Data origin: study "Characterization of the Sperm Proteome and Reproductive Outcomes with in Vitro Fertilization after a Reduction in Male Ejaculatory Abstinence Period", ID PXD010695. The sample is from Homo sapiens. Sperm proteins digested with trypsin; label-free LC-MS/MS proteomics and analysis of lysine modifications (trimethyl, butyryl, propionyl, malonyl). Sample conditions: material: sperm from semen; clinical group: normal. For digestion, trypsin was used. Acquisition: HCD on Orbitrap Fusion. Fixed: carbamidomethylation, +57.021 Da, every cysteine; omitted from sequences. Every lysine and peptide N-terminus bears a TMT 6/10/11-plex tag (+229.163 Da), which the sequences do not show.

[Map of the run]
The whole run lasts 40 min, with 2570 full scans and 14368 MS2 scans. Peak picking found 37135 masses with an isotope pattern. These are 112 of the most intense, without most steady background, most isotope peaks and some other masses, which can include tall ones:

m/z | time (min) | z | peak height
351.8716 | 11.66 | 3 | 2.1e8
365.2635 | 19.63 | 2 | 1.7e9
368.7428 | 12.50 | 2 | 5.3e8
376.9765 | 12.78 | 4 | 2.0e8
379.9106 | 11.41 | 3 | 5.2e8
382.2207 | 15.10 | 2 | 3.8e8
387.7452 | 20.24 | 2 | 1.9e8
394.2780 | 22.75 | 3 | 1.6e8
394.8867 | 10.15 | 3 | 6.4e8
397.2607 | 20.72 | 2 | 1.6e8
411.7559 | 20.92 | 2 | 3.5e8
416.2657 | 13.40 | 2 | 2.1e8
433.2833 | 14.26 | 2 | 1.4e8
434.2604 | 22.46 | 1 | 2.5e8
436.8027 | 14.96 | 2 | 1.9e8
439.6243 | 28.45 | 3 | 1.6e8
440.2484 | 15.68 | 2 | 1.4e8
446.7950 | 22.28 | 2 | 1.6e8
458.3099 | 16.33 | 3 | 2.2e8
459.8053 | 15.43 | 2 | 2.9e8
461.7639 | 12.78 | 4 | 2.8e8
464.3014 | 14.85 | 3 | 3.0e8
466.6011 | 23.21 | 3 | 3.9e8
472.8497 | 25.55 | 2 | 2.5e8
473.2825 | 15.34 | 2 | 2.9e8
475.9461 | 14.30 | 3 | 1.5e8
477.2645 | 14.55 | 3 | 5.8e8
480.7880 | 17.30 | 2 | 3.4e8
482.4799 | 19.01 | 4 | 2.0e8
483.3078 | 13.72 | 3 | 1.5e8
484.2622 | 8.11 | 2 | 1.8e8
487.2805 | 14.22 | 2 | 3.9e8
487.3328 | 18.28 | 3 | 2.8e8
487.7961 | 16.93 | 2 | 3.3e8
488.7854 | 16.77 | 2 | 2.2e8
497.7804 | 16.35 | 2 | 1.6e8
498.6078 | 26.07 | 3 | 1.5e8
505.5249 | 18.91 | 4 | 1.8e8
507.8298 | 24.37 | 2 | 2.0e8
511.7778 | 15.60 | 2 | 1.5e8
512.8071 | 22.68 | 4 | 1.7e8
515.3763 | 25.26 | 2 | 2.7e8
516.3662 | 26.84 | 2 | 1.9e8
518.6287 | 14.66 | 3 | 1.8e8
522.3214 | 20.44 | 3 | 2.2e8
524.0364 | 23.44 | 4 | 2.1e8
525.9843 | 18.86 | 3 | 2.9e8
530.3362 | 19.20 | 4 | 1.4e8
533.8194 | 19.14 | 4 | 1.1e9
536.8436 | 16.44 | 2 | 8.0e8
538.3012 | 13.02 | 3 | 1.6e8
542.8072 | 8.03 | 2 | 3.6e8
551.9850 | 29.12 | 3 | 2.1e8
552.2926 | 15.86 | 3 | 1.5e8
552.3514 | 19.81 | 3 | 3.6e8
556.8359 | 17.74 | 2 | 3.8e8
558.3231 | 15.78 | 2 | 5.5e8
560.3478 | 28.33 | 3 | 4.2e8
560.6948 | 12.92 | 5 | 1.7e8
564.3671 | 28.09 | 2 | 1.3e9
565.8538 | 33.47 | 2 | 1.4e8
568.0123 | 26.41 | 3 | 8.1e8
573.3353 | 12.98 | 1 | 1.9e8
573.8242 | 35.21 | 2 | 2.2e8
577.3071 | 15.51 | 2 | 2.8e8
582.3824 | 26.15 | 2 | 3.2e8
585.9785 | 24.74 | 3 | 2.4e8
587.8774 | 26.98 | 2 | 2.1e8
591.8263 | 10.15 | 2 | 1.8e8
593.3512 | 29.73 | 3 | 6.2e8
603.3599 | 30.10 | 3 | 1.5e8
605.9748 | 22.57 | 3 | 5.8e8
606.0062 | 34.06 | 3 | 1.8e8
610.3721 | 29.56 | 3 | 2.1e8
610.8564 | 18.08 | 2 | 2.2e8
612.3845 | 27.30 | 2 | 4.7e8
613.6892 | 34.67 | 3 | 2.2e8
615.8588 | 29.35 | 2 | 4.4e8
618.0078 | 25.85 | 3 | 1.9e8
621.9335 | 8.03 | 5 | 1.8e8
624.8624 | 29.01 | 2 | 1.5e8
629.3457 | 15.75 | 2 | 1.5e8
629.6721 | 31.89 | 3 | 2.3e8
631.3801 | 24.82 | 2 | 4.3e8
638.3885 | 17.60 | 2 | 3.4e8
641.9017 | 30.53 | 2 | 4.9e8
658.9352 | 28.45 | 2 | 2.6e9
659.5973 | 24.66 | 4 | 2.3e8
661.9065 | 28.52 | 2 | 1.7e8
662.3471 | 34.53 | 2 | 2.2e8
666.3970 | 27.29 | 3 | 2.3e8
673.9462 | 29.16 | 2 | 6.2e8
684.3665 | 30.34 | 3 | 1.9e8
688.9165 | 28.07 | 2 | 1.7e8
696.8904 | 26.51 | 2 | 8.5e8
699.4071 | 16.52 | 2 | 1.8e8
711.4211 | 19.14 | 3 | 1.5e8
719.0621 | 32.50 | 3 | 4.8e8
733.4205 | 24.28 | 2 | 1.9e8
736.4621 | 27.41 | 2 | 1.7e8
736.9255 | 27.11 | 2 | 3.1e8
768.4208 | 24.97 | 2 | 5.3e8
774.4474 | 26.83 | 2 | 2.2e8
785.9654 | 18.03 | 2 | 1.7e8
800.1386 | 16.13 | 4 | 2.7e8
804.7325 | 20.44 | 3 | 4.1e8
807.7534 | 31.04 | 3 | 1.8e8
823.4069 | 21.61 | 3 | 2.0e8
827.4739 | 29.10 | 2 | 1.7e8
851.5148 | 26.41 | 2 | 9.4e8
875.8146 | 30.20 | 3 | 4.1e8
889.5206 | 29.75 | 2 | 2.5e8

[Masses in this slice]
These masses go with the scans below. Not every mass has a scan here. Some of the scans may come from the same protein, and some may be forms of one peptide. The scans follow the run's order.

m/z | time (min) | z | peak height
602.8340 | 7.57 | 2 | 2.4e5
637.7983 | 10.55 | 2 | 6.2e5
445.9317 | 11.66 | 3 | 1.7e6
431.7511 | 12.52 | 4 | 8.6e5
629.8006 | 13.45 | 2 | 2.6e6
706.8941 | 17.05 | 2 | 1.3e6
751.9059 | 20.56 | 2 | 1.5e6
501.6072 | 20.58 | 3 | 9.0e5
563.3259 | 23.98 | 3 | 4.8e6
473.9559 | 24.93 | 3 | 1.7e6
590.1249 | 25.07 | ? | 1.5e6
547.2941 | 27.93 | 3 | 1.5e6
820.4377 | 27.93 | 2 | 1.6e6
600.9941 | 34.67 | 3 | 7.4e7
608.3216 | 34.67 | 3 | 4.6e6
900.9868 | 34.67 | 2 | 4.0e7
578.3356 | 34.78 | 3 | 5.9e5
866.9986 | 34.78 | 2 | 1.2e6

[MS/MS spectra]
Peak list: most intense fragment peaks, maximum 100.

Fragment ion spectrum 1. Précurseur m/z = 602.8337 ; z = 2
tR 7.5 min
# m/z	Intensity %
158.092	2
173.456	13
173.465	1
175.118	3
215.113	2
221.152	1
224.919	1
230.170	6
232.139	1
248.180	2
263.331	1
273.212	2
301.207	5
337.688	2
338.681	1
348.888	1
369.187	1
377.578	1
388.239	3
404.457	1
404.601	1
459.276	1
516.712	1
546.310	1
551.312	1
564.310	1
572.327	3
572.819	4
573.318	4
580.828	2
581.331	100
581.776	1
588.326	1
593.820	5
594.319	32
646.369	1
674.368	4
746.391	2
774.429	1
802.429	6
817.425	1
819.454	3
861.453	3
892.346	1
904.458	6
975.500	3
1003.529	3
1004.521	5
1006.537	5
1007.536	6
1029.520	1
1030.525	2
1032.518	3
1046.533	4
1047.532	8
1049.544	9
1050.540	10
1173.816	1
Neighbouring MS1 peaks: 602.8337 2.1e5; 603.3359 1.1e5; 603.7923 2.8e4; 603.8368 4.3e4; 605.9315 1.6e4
Peak labels: {"y1": 175.118, "y2": 232.139, "y3": 388.239, "y7": 904.458, "b1": 301.207, "b3": 572.327, "b5": 817.425, "b7": 1030.525, "y1-NH3": 158.092, "y2-NH3": 215.113, "a1": 273.212, "precursor-H2O++": 593.820, "precursor-NH3++": 594.319, "tag ion": 230.170}
Best hit: ARDNMRGR
Estimated confidence: 50%
Not ruled out: ASRTSSPNR, probability 10%
The evidence is split between these peptides.
Protein: Solute carrier family 2, facilitated glucose transporter member 10 (SLC2A10, O95528), if the peptide is right

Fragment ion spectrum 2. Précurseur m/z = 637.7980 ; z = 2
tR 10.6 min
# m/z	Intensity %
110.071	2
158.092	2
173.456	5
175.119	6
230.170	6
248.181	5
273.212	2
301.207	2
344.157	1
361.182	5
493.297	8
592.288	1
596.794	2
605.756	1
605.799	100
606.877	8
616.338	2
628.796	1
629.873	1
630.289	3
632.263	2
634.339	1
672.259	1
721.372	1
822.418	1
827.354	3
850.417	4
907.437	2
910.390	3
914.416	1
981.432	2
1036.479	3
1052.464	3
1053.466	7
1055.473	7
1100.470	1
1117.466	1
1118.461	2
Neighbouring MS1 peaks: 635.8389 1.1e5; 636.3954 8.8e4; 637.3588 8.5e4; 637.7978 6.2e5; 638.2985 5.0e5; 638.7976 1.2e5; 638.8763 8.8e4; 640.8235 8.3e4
Peak labels: {"y1": 175.119, "y3": 361.182, "y7": 827.354, "b1": 301.207, "b6": 914.416, "b8": 1100.470, "y1-NH3": 158.092, "y3-NH3": 344.157, "y8-CH4SO": 910.390, "b4-CH4SO": 634.339, "b5-CH4SO": 721.372, "b6-CH4SO": 850.417, "b7-CH4SO": 907.437, "b8-CH4SO": 1036.479, "a1": 273.212, "precursor-CH4SO++": 605.799, "precursor-H2O++": 628.796, "tag ion": 230.170}
Best hit: AM(+15.99)YSSEGER
Estimated confidence: 90%
Not ruled out: n/a
Protein: Dynein axonemal heavy chain 12 (DNAH12, Q6ZR08)

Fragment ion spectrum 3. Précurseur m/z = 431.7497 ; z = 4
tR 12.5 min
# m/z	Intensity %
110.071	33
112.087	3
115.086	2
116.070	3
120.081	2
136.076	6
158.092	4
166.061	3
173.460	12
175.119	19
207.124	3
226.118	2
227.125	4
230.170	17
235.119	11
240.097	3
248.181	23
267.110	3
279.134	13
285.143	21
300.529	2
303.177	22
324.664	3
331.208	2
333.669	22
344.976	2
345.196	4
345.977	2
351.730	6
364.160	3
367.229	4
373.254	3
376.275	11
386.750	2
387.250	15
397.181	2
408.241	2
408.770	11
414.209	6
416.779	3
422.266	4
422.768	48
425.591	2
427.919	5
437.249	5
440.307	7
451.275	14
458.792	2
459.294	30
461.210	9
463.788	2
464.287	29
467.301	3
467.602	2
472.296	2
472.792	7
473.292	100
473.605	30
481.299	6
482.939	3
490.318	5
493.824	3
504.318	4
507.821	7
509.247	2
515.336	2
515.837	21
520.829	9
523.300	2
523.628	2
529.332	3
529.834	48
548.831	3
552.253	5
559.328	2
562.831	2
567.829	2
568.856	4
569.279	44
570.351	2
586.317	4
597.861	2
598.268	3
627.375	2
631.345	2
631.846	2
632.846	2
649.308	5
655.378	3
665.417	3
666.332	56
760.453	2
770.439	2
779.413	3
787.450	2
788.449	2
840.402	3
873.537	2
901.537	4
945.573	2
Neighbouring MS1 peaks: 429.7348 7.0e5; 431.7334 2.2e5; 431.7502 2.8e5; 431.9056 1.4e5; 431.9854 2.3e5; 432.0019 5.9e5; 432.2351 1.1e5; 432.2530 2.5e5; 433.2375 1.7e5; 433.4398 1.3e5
Peak labels: {"y1": 175.119, "y2": 303.177, "y4": 569.279, "y4++": 285.143, "y5": 666.332, "y5++": 333.669, "y6": 779.413, "b1": 345.196, "b2++": 351.730, "b3++": 387.250, "b4++": 422.768, "b5": 945.573, "b5++": 473.292, "b6++": 529.834, "y1-NH3": 158.092, "y3-H2O": 414.209, "y4-NH3": 552.253, "y5-NH3": 649.308, "y5-H2O++": 324.664, "b5-H2O++": 464.287, "b6-H2O++": 520.829, "internal PH-CO": 207.124, "internal PH": 235.119, "internal HE": 267.110, "internal PHE": 364.160, "imm(H)": 110.071, "imm(R-NH3)": 112.087, "tag ion": 230.170}
Best hit: DKAATLPHEQR
Estimated confidence: 90%
Not ruled out: n/a
Protein: Alpha- and gamma-adaptin-binding protein p34 (AAGAB, Q6PD74)

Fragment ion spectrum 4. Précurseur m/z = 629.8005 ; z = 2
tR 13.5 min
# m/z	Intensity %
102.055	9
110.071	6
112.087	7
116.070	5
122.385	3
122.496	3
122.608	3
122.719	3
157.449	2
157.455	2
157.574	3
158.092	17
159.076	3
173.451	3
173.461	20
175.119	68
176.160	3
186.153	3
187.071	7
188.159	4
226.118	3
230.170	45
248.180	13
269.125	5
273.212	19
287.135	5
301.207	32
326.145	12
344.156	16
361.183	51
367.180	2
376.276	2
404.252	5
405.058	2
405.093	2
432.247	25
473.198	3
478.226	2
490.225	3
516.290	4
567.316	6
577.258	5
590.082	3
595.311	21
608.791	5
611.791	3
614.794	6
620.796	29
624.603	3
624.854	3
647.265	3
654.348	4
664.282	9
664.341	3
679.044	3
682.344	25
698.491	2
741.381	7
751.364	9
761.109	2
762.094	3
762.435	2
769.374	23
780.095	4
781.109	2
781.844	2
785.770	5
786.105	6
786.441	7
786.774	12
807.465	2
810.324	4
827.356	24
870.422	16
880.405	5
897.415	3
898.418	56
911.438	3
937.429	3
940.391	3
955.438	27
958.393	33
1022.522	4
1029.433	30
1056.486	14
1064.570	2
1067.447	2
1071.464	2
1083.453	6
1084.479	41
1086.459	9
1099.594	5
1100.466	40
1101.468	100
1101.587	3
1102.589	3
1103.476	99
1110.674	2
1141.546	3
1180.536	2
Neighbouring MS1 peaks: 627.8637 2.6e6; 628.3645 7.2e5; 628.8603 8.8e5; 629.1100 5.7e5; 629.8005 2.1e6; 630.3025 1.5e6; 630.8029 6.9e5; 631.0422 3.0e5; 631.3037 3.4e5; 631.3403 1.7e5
Relative to scan 2, the neutral mass is about 15.99 Da lighter. Recurring here: that scan's b1, y1, y3 and y7. Moved by the same mass: scan 2's b6 to 898.418, b8 to 1084.479.
Peak labels: {"y1": 175.119, "y3": 361.183, "y4": 490.225, "y5": 577.258, "y7": 827.356, "y8": 958.393, "b1": 301.207, "b2": 432.247, "b3": 595.311, "b4": 682.344, "b5": 769.374, "b6": 898.418, "b7": 955.438, "b8": 1084.479, "y1-NH3": 158.092, "y2-NH3": 287.135, "y3-NH3": 344.156, "y4-NH3": 473.198, "y6-NH3": 647.265, "y7-NH3": 810.324, "y8-H2O": 940.391, "b5-H2O": 751.364, "b6-H2O": 880.405, "b7-H2O": 937.429, "a1": 273.212, "a2": 404.252, "a3": 567.316, "a4": 654.348, "a5": 741.381, "a6": 870.422, "a8": 1056.486, "precursor-H2O++": 620.796, "internal EG-CO": 159.076, "internal EG": 187.071, "imm(E)": 102.055, "imm(R-NH3)": 112.087, "tag ion": 230.170}
Best hit: AMYSSEGER
Estimated confidence: 99%
Not ruled out: n/a
Protein: Dynein axonemal heavy chain 12 (DNAH12, Q6ZR08)

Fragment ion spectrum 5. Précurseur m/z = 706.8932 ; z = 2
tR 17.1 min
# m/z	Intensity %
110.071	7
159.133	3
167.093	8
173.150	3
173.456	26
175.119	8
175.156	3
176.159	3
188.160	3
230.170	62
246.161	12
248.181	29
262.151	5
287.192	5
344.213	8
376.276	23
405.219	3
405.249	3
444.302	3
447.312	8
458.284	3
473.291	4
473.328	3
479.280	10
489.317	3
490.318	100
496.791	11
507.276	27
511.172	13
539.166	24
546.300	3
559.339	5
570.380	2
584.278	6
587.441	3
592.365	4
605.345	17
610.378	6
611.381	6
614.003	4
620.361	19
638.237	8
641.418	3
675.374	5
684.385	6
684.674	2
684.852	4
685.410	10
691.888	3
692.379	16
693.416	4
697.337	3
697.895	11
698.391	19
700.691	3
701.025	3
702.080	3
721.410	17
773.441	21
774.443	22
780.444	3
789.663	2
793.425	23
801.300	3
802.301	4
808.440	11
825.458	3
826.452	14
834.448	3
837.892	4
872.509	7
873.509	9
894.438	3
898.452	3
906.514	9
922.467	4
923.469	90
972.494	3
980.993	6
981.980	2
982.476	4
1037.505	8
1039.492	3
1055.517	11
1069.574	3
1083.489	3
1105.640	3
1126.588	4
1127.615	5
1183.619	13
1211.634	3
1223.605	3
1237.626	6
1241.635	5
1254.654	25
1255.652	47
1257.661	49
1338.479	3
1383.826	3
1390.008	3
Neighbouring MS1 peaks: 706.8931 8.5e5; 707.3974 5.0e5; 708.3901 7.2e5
Peak labels: {"y1": 376.276, "y2": 490.318, "y3": 605.345, "y4": 692.379, "y6": 906.514, "y7": 1069.574, "y8": 1126.588, "b1": 287.192, "b2": 344.213, "b3": 507.276, "b5": 721.410, "b6": 808.440, "b7": 923.469, "b8": 1037.505, "y2-NH3": 473.291, "a3": 479.280, "a5": 693.416, "a6": 780.444, "tag ion": 230.170}
Best hit: GGYTLSDNK
Estimated confidence: 60%
Not ruled out: GGYTLDSNK, probability 10%; GGYLTDSNK, probability 5%
The peaks leave doubt about the order of one residue pair.

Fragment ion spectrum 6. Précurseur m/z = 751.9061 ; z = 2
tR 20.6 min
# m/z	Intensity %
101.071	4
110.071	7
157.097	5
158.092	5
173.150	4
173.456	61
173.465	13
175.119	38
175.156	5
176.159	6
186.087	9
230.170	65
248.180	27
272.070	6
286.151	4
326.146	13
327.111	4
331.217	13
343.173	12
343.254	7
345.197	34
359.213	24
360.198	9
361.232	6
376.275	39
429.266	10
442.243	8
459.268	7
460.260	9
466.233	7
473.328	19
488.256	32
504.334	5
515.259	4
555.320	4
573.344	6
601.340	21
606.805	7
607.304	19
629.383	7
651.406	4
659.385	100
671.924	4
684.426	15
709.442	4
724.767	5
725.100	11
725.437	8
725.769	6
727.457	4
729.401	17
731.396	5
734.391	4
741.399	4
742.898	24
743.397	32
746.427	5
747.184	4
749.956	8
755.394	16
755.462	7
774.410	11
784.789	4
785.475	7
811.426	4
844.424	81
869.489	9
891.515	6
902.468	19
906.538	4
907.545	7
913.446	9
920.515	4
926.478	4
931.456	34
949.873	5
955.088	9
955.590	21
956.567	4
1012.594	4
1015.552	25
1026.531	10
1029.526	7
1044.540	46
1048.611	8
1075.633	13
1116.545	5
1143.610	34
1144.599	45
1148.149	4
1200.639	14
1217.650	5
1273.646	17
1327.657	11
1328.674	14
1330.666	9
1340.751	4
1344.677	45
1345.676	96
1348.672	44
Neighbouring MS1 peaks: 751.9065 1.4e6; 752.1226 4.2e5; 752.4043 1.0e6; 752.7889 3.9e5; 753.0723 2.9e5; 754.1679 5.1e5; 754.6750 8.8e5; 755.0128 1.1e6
Peak labels: {"y1": 175.119, "y3": 360.198, "y4": 459.268, "y6": 659.385, "y7": 774.410, "y8": 902.468, "y9": 1015.552, "y10": 1144.599, "b1": 359.213, "b2": 488.256, "b3": 601.340, "b4": 729.401, "b5": 844.424, "b6": 931.456, "b7": 1044.540, "b8": 1143.610, "b9": 1200.639, "y1-NH3": 158.092, "y2-NH3": 286.151, "y3-NH3": 343.173, "y4-NH3": 442.243, "y5-NH3": 555.320, "b6-H2O": 913.446, "b7-H2O": 1026.531, "a1": 331.217, "a2": 460.260, "a3": 573.344, "precursor-H2O++": 742.898, "precursor-NH3++": 743.397, "internal VG": 157.097, "internal GQ": 186.087, "imm(Q)": 101.071, "tag ion": 230.170}
Best hit: EEIQDSLVGQR
Estimated confidence: 99%
Not ruled out: n/a
Protein: Serine/threonine-protein kinase MARK2 (MARK2, Q7KZI7)

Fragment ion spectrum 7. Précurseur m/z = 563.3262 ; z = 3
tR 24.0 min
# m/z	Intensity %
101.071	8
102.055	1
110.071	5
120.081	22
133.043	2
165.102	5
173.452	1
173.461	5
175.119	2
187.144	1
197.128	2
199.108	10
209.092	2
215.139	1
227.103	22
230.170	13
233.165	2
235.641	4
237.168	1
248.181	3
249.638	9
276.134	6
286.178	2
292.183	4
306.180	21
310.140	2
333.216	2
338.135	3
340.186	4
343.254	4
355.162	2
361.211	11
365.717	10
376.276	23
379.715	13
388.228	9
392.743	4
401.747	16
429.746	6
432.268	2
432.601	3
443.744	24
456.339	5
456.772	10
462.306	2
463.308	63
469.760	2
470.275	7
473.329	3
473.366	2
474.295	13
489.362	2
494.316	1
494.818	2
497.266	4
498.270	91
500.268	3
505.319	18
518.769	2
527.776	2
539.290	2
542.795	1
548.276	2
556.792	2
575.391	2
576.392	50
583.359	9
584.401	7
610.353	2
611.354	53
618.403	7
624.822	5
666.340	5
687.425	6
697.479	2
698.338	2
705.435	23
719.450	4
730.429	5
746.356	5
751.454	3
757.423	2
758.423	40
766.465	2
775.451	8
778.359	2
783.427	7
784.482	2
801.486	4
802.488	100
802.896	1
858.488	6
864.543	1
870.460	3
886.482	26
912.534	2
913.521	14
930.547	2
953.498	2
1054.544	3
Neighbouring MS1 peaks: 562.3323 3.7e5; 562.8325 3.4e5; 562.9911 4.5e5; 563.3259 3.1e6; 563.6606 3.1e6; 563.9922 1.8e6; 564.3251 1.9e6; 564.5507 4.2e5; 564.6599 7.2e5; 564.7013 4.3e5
Peak labels: {"y1": 376.276, "y2": 463.308, "y3": 576.392, "y4": 705.435, "y5": 802.488, "y5++": 401.747, "y6": 930.547, "b1": 361.211, "b2": 498.270, "b2++": 249.638, "b3": 611.354, "b3++": 306.180, "b4": 758.423, "b4++": 379.715, "b5": 886.482, "b5++": 443.744, "b7++": 556.792, "y4-H2O": 687.425, "y5-H2O": 784.482, "y5-H2O++": 392.743, "y6-H2O": 912.534, "y6-NH3": 913.521, "y6-H2O++": 456.772, "b7-NH3++": 548.276, "a1": 333.216, "a2": 470.275, "a3": 583.359, "a4": 730.429, "a5": 858.488, "internal PE-CO": 199.108, "internal PE-H2O": 209.092, "internal PE": 227.103, "internal FQ": 276.134, "internal PEI": 340.186, "internal QPE": 355.162, "imm(Q)": 101.071, "imm(E)": 102.055, "imm(H)": 110.071, "imm(F)": 120.081, "tag ion": 230.170}
Best hit: MHIFQPEISK
Estimated confidence: 99%
Not ruled out: n/a
Protein: Dynein axonemal heavy chain 12 (DNAH12, Q6ZR08)

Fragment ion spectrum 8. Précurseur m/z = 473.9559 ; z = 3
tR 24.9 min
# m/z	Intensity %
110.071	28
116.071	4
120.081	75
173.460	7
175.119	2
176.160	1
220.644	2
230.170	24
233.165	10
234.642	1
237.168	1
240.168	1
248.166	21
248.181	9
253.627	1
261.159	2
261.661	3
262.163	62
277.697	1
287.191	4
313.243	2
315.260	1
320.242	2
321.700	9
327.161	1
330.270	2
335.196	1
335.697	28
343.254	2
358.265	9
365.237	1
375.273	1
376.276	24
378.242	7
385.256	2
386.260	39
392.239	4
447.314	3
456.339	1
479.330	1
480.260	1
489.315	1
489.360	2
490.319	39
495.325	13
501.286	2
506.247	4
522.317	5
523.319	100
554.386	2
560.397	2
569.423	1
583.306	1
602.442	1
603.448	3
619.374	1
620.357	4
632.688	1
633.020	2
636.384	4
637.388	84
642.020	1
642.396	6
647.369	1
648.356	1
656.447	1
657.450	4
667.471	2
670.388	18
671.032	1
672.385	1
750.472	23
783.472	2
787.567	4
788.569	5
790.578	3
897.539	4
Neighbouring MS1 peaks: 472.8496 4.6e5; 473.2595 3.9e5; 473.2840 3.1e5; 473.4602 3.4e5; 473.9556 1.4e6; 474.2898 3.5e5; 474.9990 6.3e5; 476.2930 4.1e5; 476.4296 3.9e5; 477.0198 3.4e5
Peak labels: {"y1": 376.276, "y2": 490.319, "y3": 637.388, "y4": 750.472, "y5": 897.539, "b1": 287.191, "b2": 386.260, "b3": 523.319, "b3++": 262.163, "b4": 670.388, "b4++": 335.697, "b5": 783.472, "b5++": 392.239, "y3-H2O": 619.374, "y3-NH3": 620.357, "a2": 358.265, "a3": 495.325, "a4": 642.396, "internal FI-CO": 233.165, "internal FI": 261.159, "imm(H)": 110.071, "imm(F)": 120.081, "tag ion": 230.170}
Best hit: GVHFIFNK
Estimated confidence: 99%
Not ruled out: n/a
Protein: NADPH oxidase 2 (CYBB, P04839)

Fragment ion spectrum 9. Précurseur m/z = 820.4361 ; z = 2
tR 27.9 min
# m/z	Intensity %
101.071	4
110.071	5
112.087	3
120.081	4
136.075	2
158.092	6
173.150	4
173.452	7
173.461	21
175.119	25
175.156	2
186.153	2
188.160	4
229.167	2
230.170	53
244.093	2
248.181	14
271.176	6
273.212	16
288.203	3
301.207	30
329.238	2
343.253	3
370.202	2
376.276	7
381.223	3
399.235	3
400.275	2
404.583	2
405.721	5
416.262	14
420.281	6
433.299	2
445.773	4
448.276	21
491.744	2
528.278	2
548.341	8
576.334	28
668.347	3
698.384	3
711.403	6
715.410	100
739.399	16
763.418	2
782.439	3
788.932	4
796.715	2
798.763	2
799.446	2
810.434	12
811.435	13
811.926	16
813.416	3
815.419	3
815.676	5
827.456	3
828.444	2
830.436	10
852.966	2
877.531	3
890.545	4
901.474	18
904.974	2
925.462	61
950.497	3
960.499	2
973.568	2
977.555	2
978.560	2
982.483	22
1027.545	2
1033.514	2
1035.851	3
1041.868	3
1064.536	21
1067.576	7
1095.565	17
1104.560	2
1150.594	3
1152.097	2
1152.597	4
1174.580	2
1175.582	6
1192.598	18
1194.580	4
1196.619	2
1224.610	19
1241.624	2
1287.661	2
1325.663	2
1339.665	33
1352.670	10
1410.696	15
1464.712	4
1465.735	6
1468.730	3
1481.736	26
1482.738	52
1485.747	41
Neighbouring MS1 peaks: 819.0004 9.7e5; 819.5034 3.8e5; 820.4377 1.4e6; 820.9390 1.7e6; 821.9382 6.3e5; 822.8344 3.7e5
Peak labels: {"y1": 175.119, "y2": 288.203, "y3": 416.262, "y6": 715.410, "y7": 830.436, "y8": 901.474, "y9": 1064.536, "y10": 1192.598, "y11": 1339.665, "b1": 301.207, "b2": 448.276, "b3": 576.334, "b4": 739.399, "b5": 810.434, "b6": 925.462, "b7": 982.483, "b8": 1095.565, "b9": 1224.610, "b10": 1352.670, "y1-NH3": 158.092, "y2-NH3": 271.176, "y3-NH3": 399.235, "y4-NH3": 528.278, "y6-NH3": 698.384, "y7-NH3": 813.416, "y10-H2O": 1174.580, "a1": 273.212, "a2": 420.281, "a3": 548.341, "a4": 711.403, "a5": 782.439, "a8": 1067.576, "a9": 1196.619, "precursor-H2O++": 811.435, "precursor-NH3++": 811.926, "internal ADG": 244.093, "imm(Q)": 101.071, "imm(R-NH3)": 112.087, "imm(F)": 120.081, "imm(Y)": 136.075, "tag ion": 230.170}
Best hit: AFQYADGLEQLR
Estimated confidence: 99%
Not ruled out: n/a
Protein: Deoxyhypusine hydroxylase (DOHH, Q9BU89)

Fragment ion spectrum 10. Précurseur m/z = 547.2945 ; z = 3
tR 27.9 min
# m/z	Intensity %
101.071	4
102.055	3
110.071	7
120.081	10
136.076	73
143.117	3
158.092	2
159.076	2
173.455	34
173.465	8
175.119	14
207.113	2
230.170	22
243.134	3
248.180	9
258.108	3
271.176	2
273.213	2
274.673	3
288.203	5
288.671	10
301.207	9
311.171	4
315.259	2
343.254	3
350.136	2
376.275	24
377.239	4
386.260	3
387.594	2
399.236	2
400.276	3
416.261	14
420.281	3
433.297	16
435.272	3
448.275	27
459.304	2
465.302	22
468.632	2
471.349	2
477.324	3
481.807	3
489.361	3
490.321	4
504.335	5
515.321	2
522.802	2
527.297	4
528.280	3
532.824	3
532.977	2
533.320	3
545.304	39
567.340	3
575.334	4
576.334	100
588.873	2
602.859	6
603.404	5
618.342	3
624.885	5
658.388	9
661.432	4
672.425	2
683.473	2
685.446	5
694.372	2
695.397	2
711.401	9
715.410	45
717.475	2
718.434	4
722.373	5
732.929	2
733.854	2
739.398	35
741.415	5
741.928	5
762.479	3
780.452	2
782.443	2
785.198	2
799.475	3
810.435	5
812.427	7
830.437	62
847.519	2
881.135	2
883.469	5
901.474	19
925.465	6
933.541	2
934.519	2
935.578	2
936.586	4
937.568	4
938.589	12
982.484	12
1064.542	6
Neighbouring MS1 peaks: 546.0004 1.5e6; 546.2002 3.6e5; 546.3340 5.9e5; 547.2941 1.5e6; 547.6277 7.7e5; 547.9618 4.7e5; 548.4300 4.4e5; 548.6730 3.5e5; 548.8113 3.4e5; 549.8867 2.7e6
Same neutral mass as scan 9, in a different charge state and at about the same time. The peaks in common include that scan's b7, y1, y2, y3, y6, y7, y8 and y9.
Peak labels: {"y1": 175.119, "y2": 288.203, "y3": 416.261, "y4": 545.304, "y5": 658.388, "y6": 715.410, "y7": 830.437, "y8": 901.474, "y9": 1064.542, "b1": 301.207, "b2": 448.275, "b3": 576.334, "b4": 739.398, "b5": 810.435, "b6": 925.465, "b7": 982.484, "y1-NH3": 158.092, "y2-NH3": 271.176, "y3-NH3": 399.236, "y4-H2O": 527.297, "y4-NH3": 528.280, "y7-H2O": 812.427, "y8-H2O": 883.469, "b4-NH3": 722.373, "a1": 273.213, "a2": 420.281, "a4": 711.401, "a5": 782.443, "internal LE": 243.134, "internal EQ": 258.108, "internal YAD": 350.136, "imm(Q)": 101.071, "imm(E)": 102.055, "imm(F)": 120.081, "imm(Y)": 136.076, "tag ion": 230.170}
Best hit: AFQYADGLEQLR
Estimated confidence: 99%
Not ruled out: n/a
Protein: Deoxyhypusine hydroxylase (DOHH, Q9BU89)

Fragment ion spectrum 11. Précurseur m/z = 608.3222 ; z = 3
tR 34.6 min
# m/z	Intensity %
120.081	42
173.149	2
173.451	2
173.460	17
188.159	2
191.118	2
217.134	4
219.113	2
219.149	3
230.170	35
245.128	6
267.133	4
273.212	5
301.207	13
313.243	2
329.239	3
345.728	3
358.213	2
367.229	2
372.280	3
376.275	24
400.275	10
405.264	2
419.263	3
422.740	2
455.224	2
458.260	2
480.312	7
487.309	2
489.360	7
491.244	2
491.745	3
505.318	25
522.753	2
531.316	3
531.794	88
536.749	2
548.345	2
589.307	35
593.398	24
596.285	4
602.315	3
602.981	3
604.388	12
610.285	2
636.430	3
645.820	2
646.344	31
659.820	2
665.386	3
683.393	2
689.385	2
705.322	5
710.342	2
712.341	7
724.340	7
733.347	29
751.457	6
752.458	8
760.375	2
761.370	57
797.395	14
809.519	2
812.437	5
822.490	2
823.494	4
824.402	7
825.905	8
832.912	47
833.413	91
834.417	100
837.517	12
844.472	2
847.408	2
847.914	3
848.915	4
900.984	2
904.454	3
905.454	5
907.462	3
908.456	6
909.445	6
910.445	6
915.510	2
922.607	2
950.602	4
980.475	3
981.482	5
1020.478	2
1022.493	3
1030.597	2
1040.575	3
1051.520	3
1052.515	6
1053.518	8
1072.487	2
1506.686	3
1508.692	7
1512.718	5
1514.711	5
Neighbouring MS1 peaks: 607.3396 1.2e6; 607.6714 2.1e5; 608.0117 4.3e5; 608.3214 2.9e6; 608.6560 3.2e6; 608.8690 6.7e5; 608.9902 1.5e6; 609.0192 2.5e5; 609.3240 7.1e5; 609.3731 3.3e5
Peak labels: -
Best hit: no confident match

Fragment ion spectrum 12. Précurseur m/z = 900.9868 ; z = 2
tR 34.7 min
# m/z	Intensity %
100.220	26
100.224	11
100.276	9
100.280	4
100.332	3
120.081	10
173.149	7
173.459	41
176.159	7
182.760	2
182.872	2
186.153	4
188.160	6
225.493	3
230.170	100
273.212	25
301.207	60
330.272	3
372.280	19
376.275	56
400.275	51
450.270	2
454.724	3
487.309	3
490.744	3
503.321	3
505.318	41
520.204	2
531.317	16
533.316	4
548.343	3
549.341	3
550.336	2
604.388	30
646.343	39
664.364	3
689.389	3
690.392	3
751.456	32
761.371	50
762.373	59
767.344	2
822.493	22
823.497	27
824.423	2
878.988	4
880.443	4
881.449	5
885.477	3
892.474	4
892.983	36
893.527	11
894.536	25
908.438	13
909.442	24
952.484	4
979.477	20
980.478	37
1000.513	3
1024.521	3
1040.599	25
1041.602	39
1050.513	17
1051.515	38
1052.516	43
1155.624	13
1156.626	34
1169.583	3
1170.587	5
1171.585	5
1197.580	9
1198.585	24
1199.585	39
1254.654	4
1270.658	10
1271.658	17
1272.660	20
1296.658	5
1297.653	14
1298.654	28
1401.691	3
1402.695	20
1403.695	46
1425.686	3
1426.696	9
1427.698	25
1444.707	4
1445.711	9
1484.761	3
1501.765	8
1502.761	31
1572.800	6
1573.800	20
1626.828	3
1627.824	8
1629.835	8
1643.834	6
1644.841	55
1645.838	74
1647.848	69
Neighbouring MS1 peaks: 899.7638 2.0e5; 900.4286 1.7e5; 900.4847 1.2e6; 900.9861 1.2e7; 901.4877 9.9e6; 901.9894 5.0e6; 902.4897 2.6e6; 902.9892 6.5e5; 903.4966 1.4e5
Peak labels: {"y1": 376.275, "y2": 505.318, "y3": 604.388, "y4": 751.456, "y5": 822.493, "y6": 893.527, "y7": 1040.599, "y8": 1155.624, "y9": 1270.658, "y10": 1401.691, "b1": 301.207, "b2": 400.275, "b3": 531.317, "b4": 646.343, "b5": 761.371, "b6": 908.438, "b7": 979.477, "b8": 1050.513, "b9": 1197.580, "b10": 1296.658, "b11": 1425.686, "y2-H2O": 487.309, "a1": 273.212, "a2": 372.280, "a3": 503.321, "a6": 880.443, "a9": 1169.583, "precursor-NH3++": 892.474, "imm(F)": 120.081, "tag ion": 230.170}
Best hit: AVMDDFAAFVEK
Estimated confidence: 99%
Not ruled out: n/a
Protein: Albumin (ALB, P02768)

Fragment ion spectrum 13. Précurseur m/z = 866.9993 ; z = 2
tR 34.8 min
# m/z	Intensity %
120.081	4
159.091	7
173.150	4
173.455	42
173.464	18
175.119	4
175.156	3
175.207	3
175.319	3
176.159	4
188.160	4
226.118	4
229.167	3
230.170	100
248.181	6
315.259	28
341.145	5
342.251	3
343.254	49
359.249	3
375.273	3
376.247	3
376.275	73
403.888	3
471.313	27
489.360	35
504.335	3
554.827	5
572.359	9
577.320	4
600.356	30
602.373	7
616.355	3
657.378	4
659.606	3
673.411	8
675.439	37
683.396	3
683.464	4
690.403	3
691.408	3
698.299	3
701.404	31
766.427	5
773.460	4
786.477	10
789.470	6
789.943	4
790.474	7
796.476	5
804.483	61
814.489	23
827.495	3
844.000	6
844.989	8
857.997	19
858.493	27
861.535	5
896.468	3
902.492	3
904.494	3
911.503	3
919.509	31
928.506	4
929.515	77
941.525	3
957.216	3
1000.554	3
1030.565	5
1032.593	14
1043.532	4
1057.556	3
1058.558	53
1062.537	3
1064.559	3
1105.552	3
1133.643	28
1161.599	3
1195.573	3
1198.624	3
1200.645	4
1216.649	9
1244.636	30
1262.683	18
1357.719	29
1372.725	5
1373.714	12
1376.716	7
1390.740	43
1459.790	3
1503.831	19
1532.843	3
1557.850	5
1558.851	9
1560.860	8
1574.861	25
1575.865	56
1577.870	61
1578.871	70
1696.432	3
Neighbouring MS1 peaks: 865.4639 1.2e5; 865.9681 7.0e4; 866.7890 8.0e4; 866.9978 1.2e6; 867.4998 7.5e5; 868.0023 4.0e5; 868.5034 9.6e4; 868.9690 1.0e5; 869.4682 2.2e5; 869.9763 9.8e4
Peak labels: {"y1": 376.275, "y2": 489.360, "y3": 675.439, "y4": 804.483, "y5": 919.509, "y6": 1032.593, "y7": 1133.643, "y8": 1262.683, "y9": 1390.740, "b1": 343.254, "b2": 471.313, "b3": 600.356, "b4": 701.404, "b5": 814.489, "b6": 929.515, "b7": 1058.558, "b8": 1244.636, "b9": 1357.719, "y1-NH3": 359.249, "y4-H2O": 786.477, "y9-H2O": 1372.725, "y9-NH3": 1373.714, "b4-H2O": 683.396, "b5-H2O": 796.476, "b6-H2O": 911.503, "a1": 315.259, "a3": 572.359, "a4": 673.411, "a7": 1030.565, "a8": 1216.649, "precursor-H2O++": 857.997, "precursor-NH3++": 858.493, "imm(W)": 159.091, "tag ion": 230.170}
Best hit: IQETIDEWLK
Estimated confidence: 99%
Not ruled out: n/a
Protein: Dynein axonemal heavy chain 12 (DNAH12, Q6ZR08)

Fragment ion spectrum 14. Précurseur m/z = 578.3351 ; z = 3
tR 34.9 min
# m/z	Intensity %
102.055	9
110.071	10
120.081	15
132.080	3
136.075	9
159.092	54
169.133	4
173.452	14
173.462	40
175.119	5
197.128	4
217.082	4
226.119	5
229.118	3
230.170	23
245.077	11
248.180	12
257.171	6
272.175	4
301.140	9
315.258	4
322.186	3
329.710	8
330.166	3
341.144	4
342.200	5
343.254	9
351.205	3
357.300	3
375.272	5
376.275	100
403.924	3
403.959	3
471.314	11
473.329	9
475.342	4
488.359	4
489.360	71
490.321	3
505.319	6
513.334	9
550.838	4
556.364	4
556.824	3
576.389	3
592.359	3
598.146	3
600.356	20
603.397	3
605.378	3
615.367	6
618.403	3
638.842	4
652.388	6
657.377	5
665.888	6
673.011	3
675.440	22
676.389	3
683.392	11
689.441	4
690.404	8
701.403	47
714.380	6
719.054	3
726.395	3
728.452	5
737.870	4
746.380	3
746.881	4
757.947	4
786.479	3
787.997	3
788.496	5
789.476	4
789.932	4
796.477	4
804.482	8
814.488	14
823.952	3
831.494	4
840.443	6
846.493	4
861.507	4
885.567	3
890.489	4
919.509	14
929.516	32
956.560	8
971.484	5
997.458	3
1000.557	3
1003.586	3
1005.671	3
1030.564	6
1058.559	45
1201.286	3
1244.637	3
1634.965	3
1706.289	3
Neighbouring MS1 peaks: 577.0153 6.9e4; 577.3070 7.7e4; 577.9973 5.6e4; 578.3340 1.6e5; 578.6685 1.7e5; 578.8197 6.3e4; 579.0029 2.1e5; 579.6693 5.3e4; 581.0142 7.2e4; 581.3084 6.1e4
The same neutral mass as scan 13, in a different charge state and at about the same time. The peaks in common include that scan's b6, b7, b8, y1, y2, y3, y4 and y5.
Peak labels: {"y1": 376.275, "y2": 489.360, "y3": 675.440, "y4": 804.482, "y5": 919.509, "b1": 343.254, "b2": 471.314, "b3": 600.356, "b4": 701.403, "b5": 814.488, "b6": 929.516, "b7": 1058.559, "b8": 1244.637, "y3-NH3++": 329.710, "y4-H2O": 786.479, "b4-H2O": 683.392, "b5-H2O": 796.477, "a1": 315.258, "a7": 1030.564, "internal DE-CO": 217.082, "internal ID": 229.118, "internal DE": 245.077, "internal TID": 330.166, "imm(E)": 102.055, "imm(W)": 159.092, "tag ion": 230.170}
Best hit: IQETIDEWLK
Estimated confidence: 99%
Not ruled out: n/a
Protein: Dynein axonemal heavy chain 12 (DNAH12, Q6ZR08)

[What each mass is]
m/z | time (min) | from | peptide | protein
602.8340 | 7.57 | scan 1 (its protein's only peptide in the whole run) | ARDNMRGR (only a guess) | SLC2A10, if the peptide is right (rests on one peptide)
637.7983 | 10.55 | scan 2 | AM(+15.99)YSSEGER | DNAH12
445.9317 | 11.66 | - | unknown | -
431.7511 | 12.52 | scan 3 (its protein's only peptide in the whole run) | DKAATLPHEQR | AAGAB (rests on one peptide)
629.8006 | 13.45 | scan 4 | AMYSSEGER | DNAH12
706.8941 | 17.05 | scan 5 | GGYTLSDNK (uncertain) | -
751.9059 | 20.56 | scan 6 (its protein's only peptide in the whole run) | EEIQDSLVGQR | MARK2 (rests on one peptide)
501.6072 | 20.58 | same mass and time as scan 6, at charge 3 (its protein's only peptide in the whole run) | EEIQDSLVGQR | MARK2 (rests on one peptide)
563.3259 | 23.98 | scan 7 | MHIFQPEISK | DNAH12
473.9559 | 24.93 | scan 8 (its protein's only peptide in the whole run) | GVHFIFNK | CYBB (rests on one peptide)
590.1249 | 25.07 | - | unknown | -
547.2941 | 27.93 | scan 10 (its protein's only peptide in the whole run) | AFQYADGLEQLR | DOHH (rests on one peptide)
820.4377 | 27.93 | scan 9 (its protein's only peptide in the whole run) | AFQYADGLEQLR | DOHH (rests on one peptide)
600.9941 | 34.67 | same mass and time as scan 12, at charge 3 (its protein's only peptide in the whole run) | AVMDDFAAFVEK | ALB (rests on one peptide)
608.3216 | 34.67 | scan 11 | unknown | -
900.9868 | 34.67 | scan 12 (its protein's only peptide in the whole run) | AVMDDFAAFVEK | ALB (rests on one peptide)
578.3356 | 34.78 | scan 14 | IQETIDEWLK | DNAH12
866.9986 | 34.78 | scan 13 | IQETIDEWLK | DNAH12

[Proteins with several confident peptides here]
- Scans 2, 4, 7, 13 and 14: 3 peptides of Dynein axonemal heavy chain 12 (DNAH12, Q6ZR08). These scans cover residues 898-907, 1041-1049 and 2276-2285 of its 3092 residues.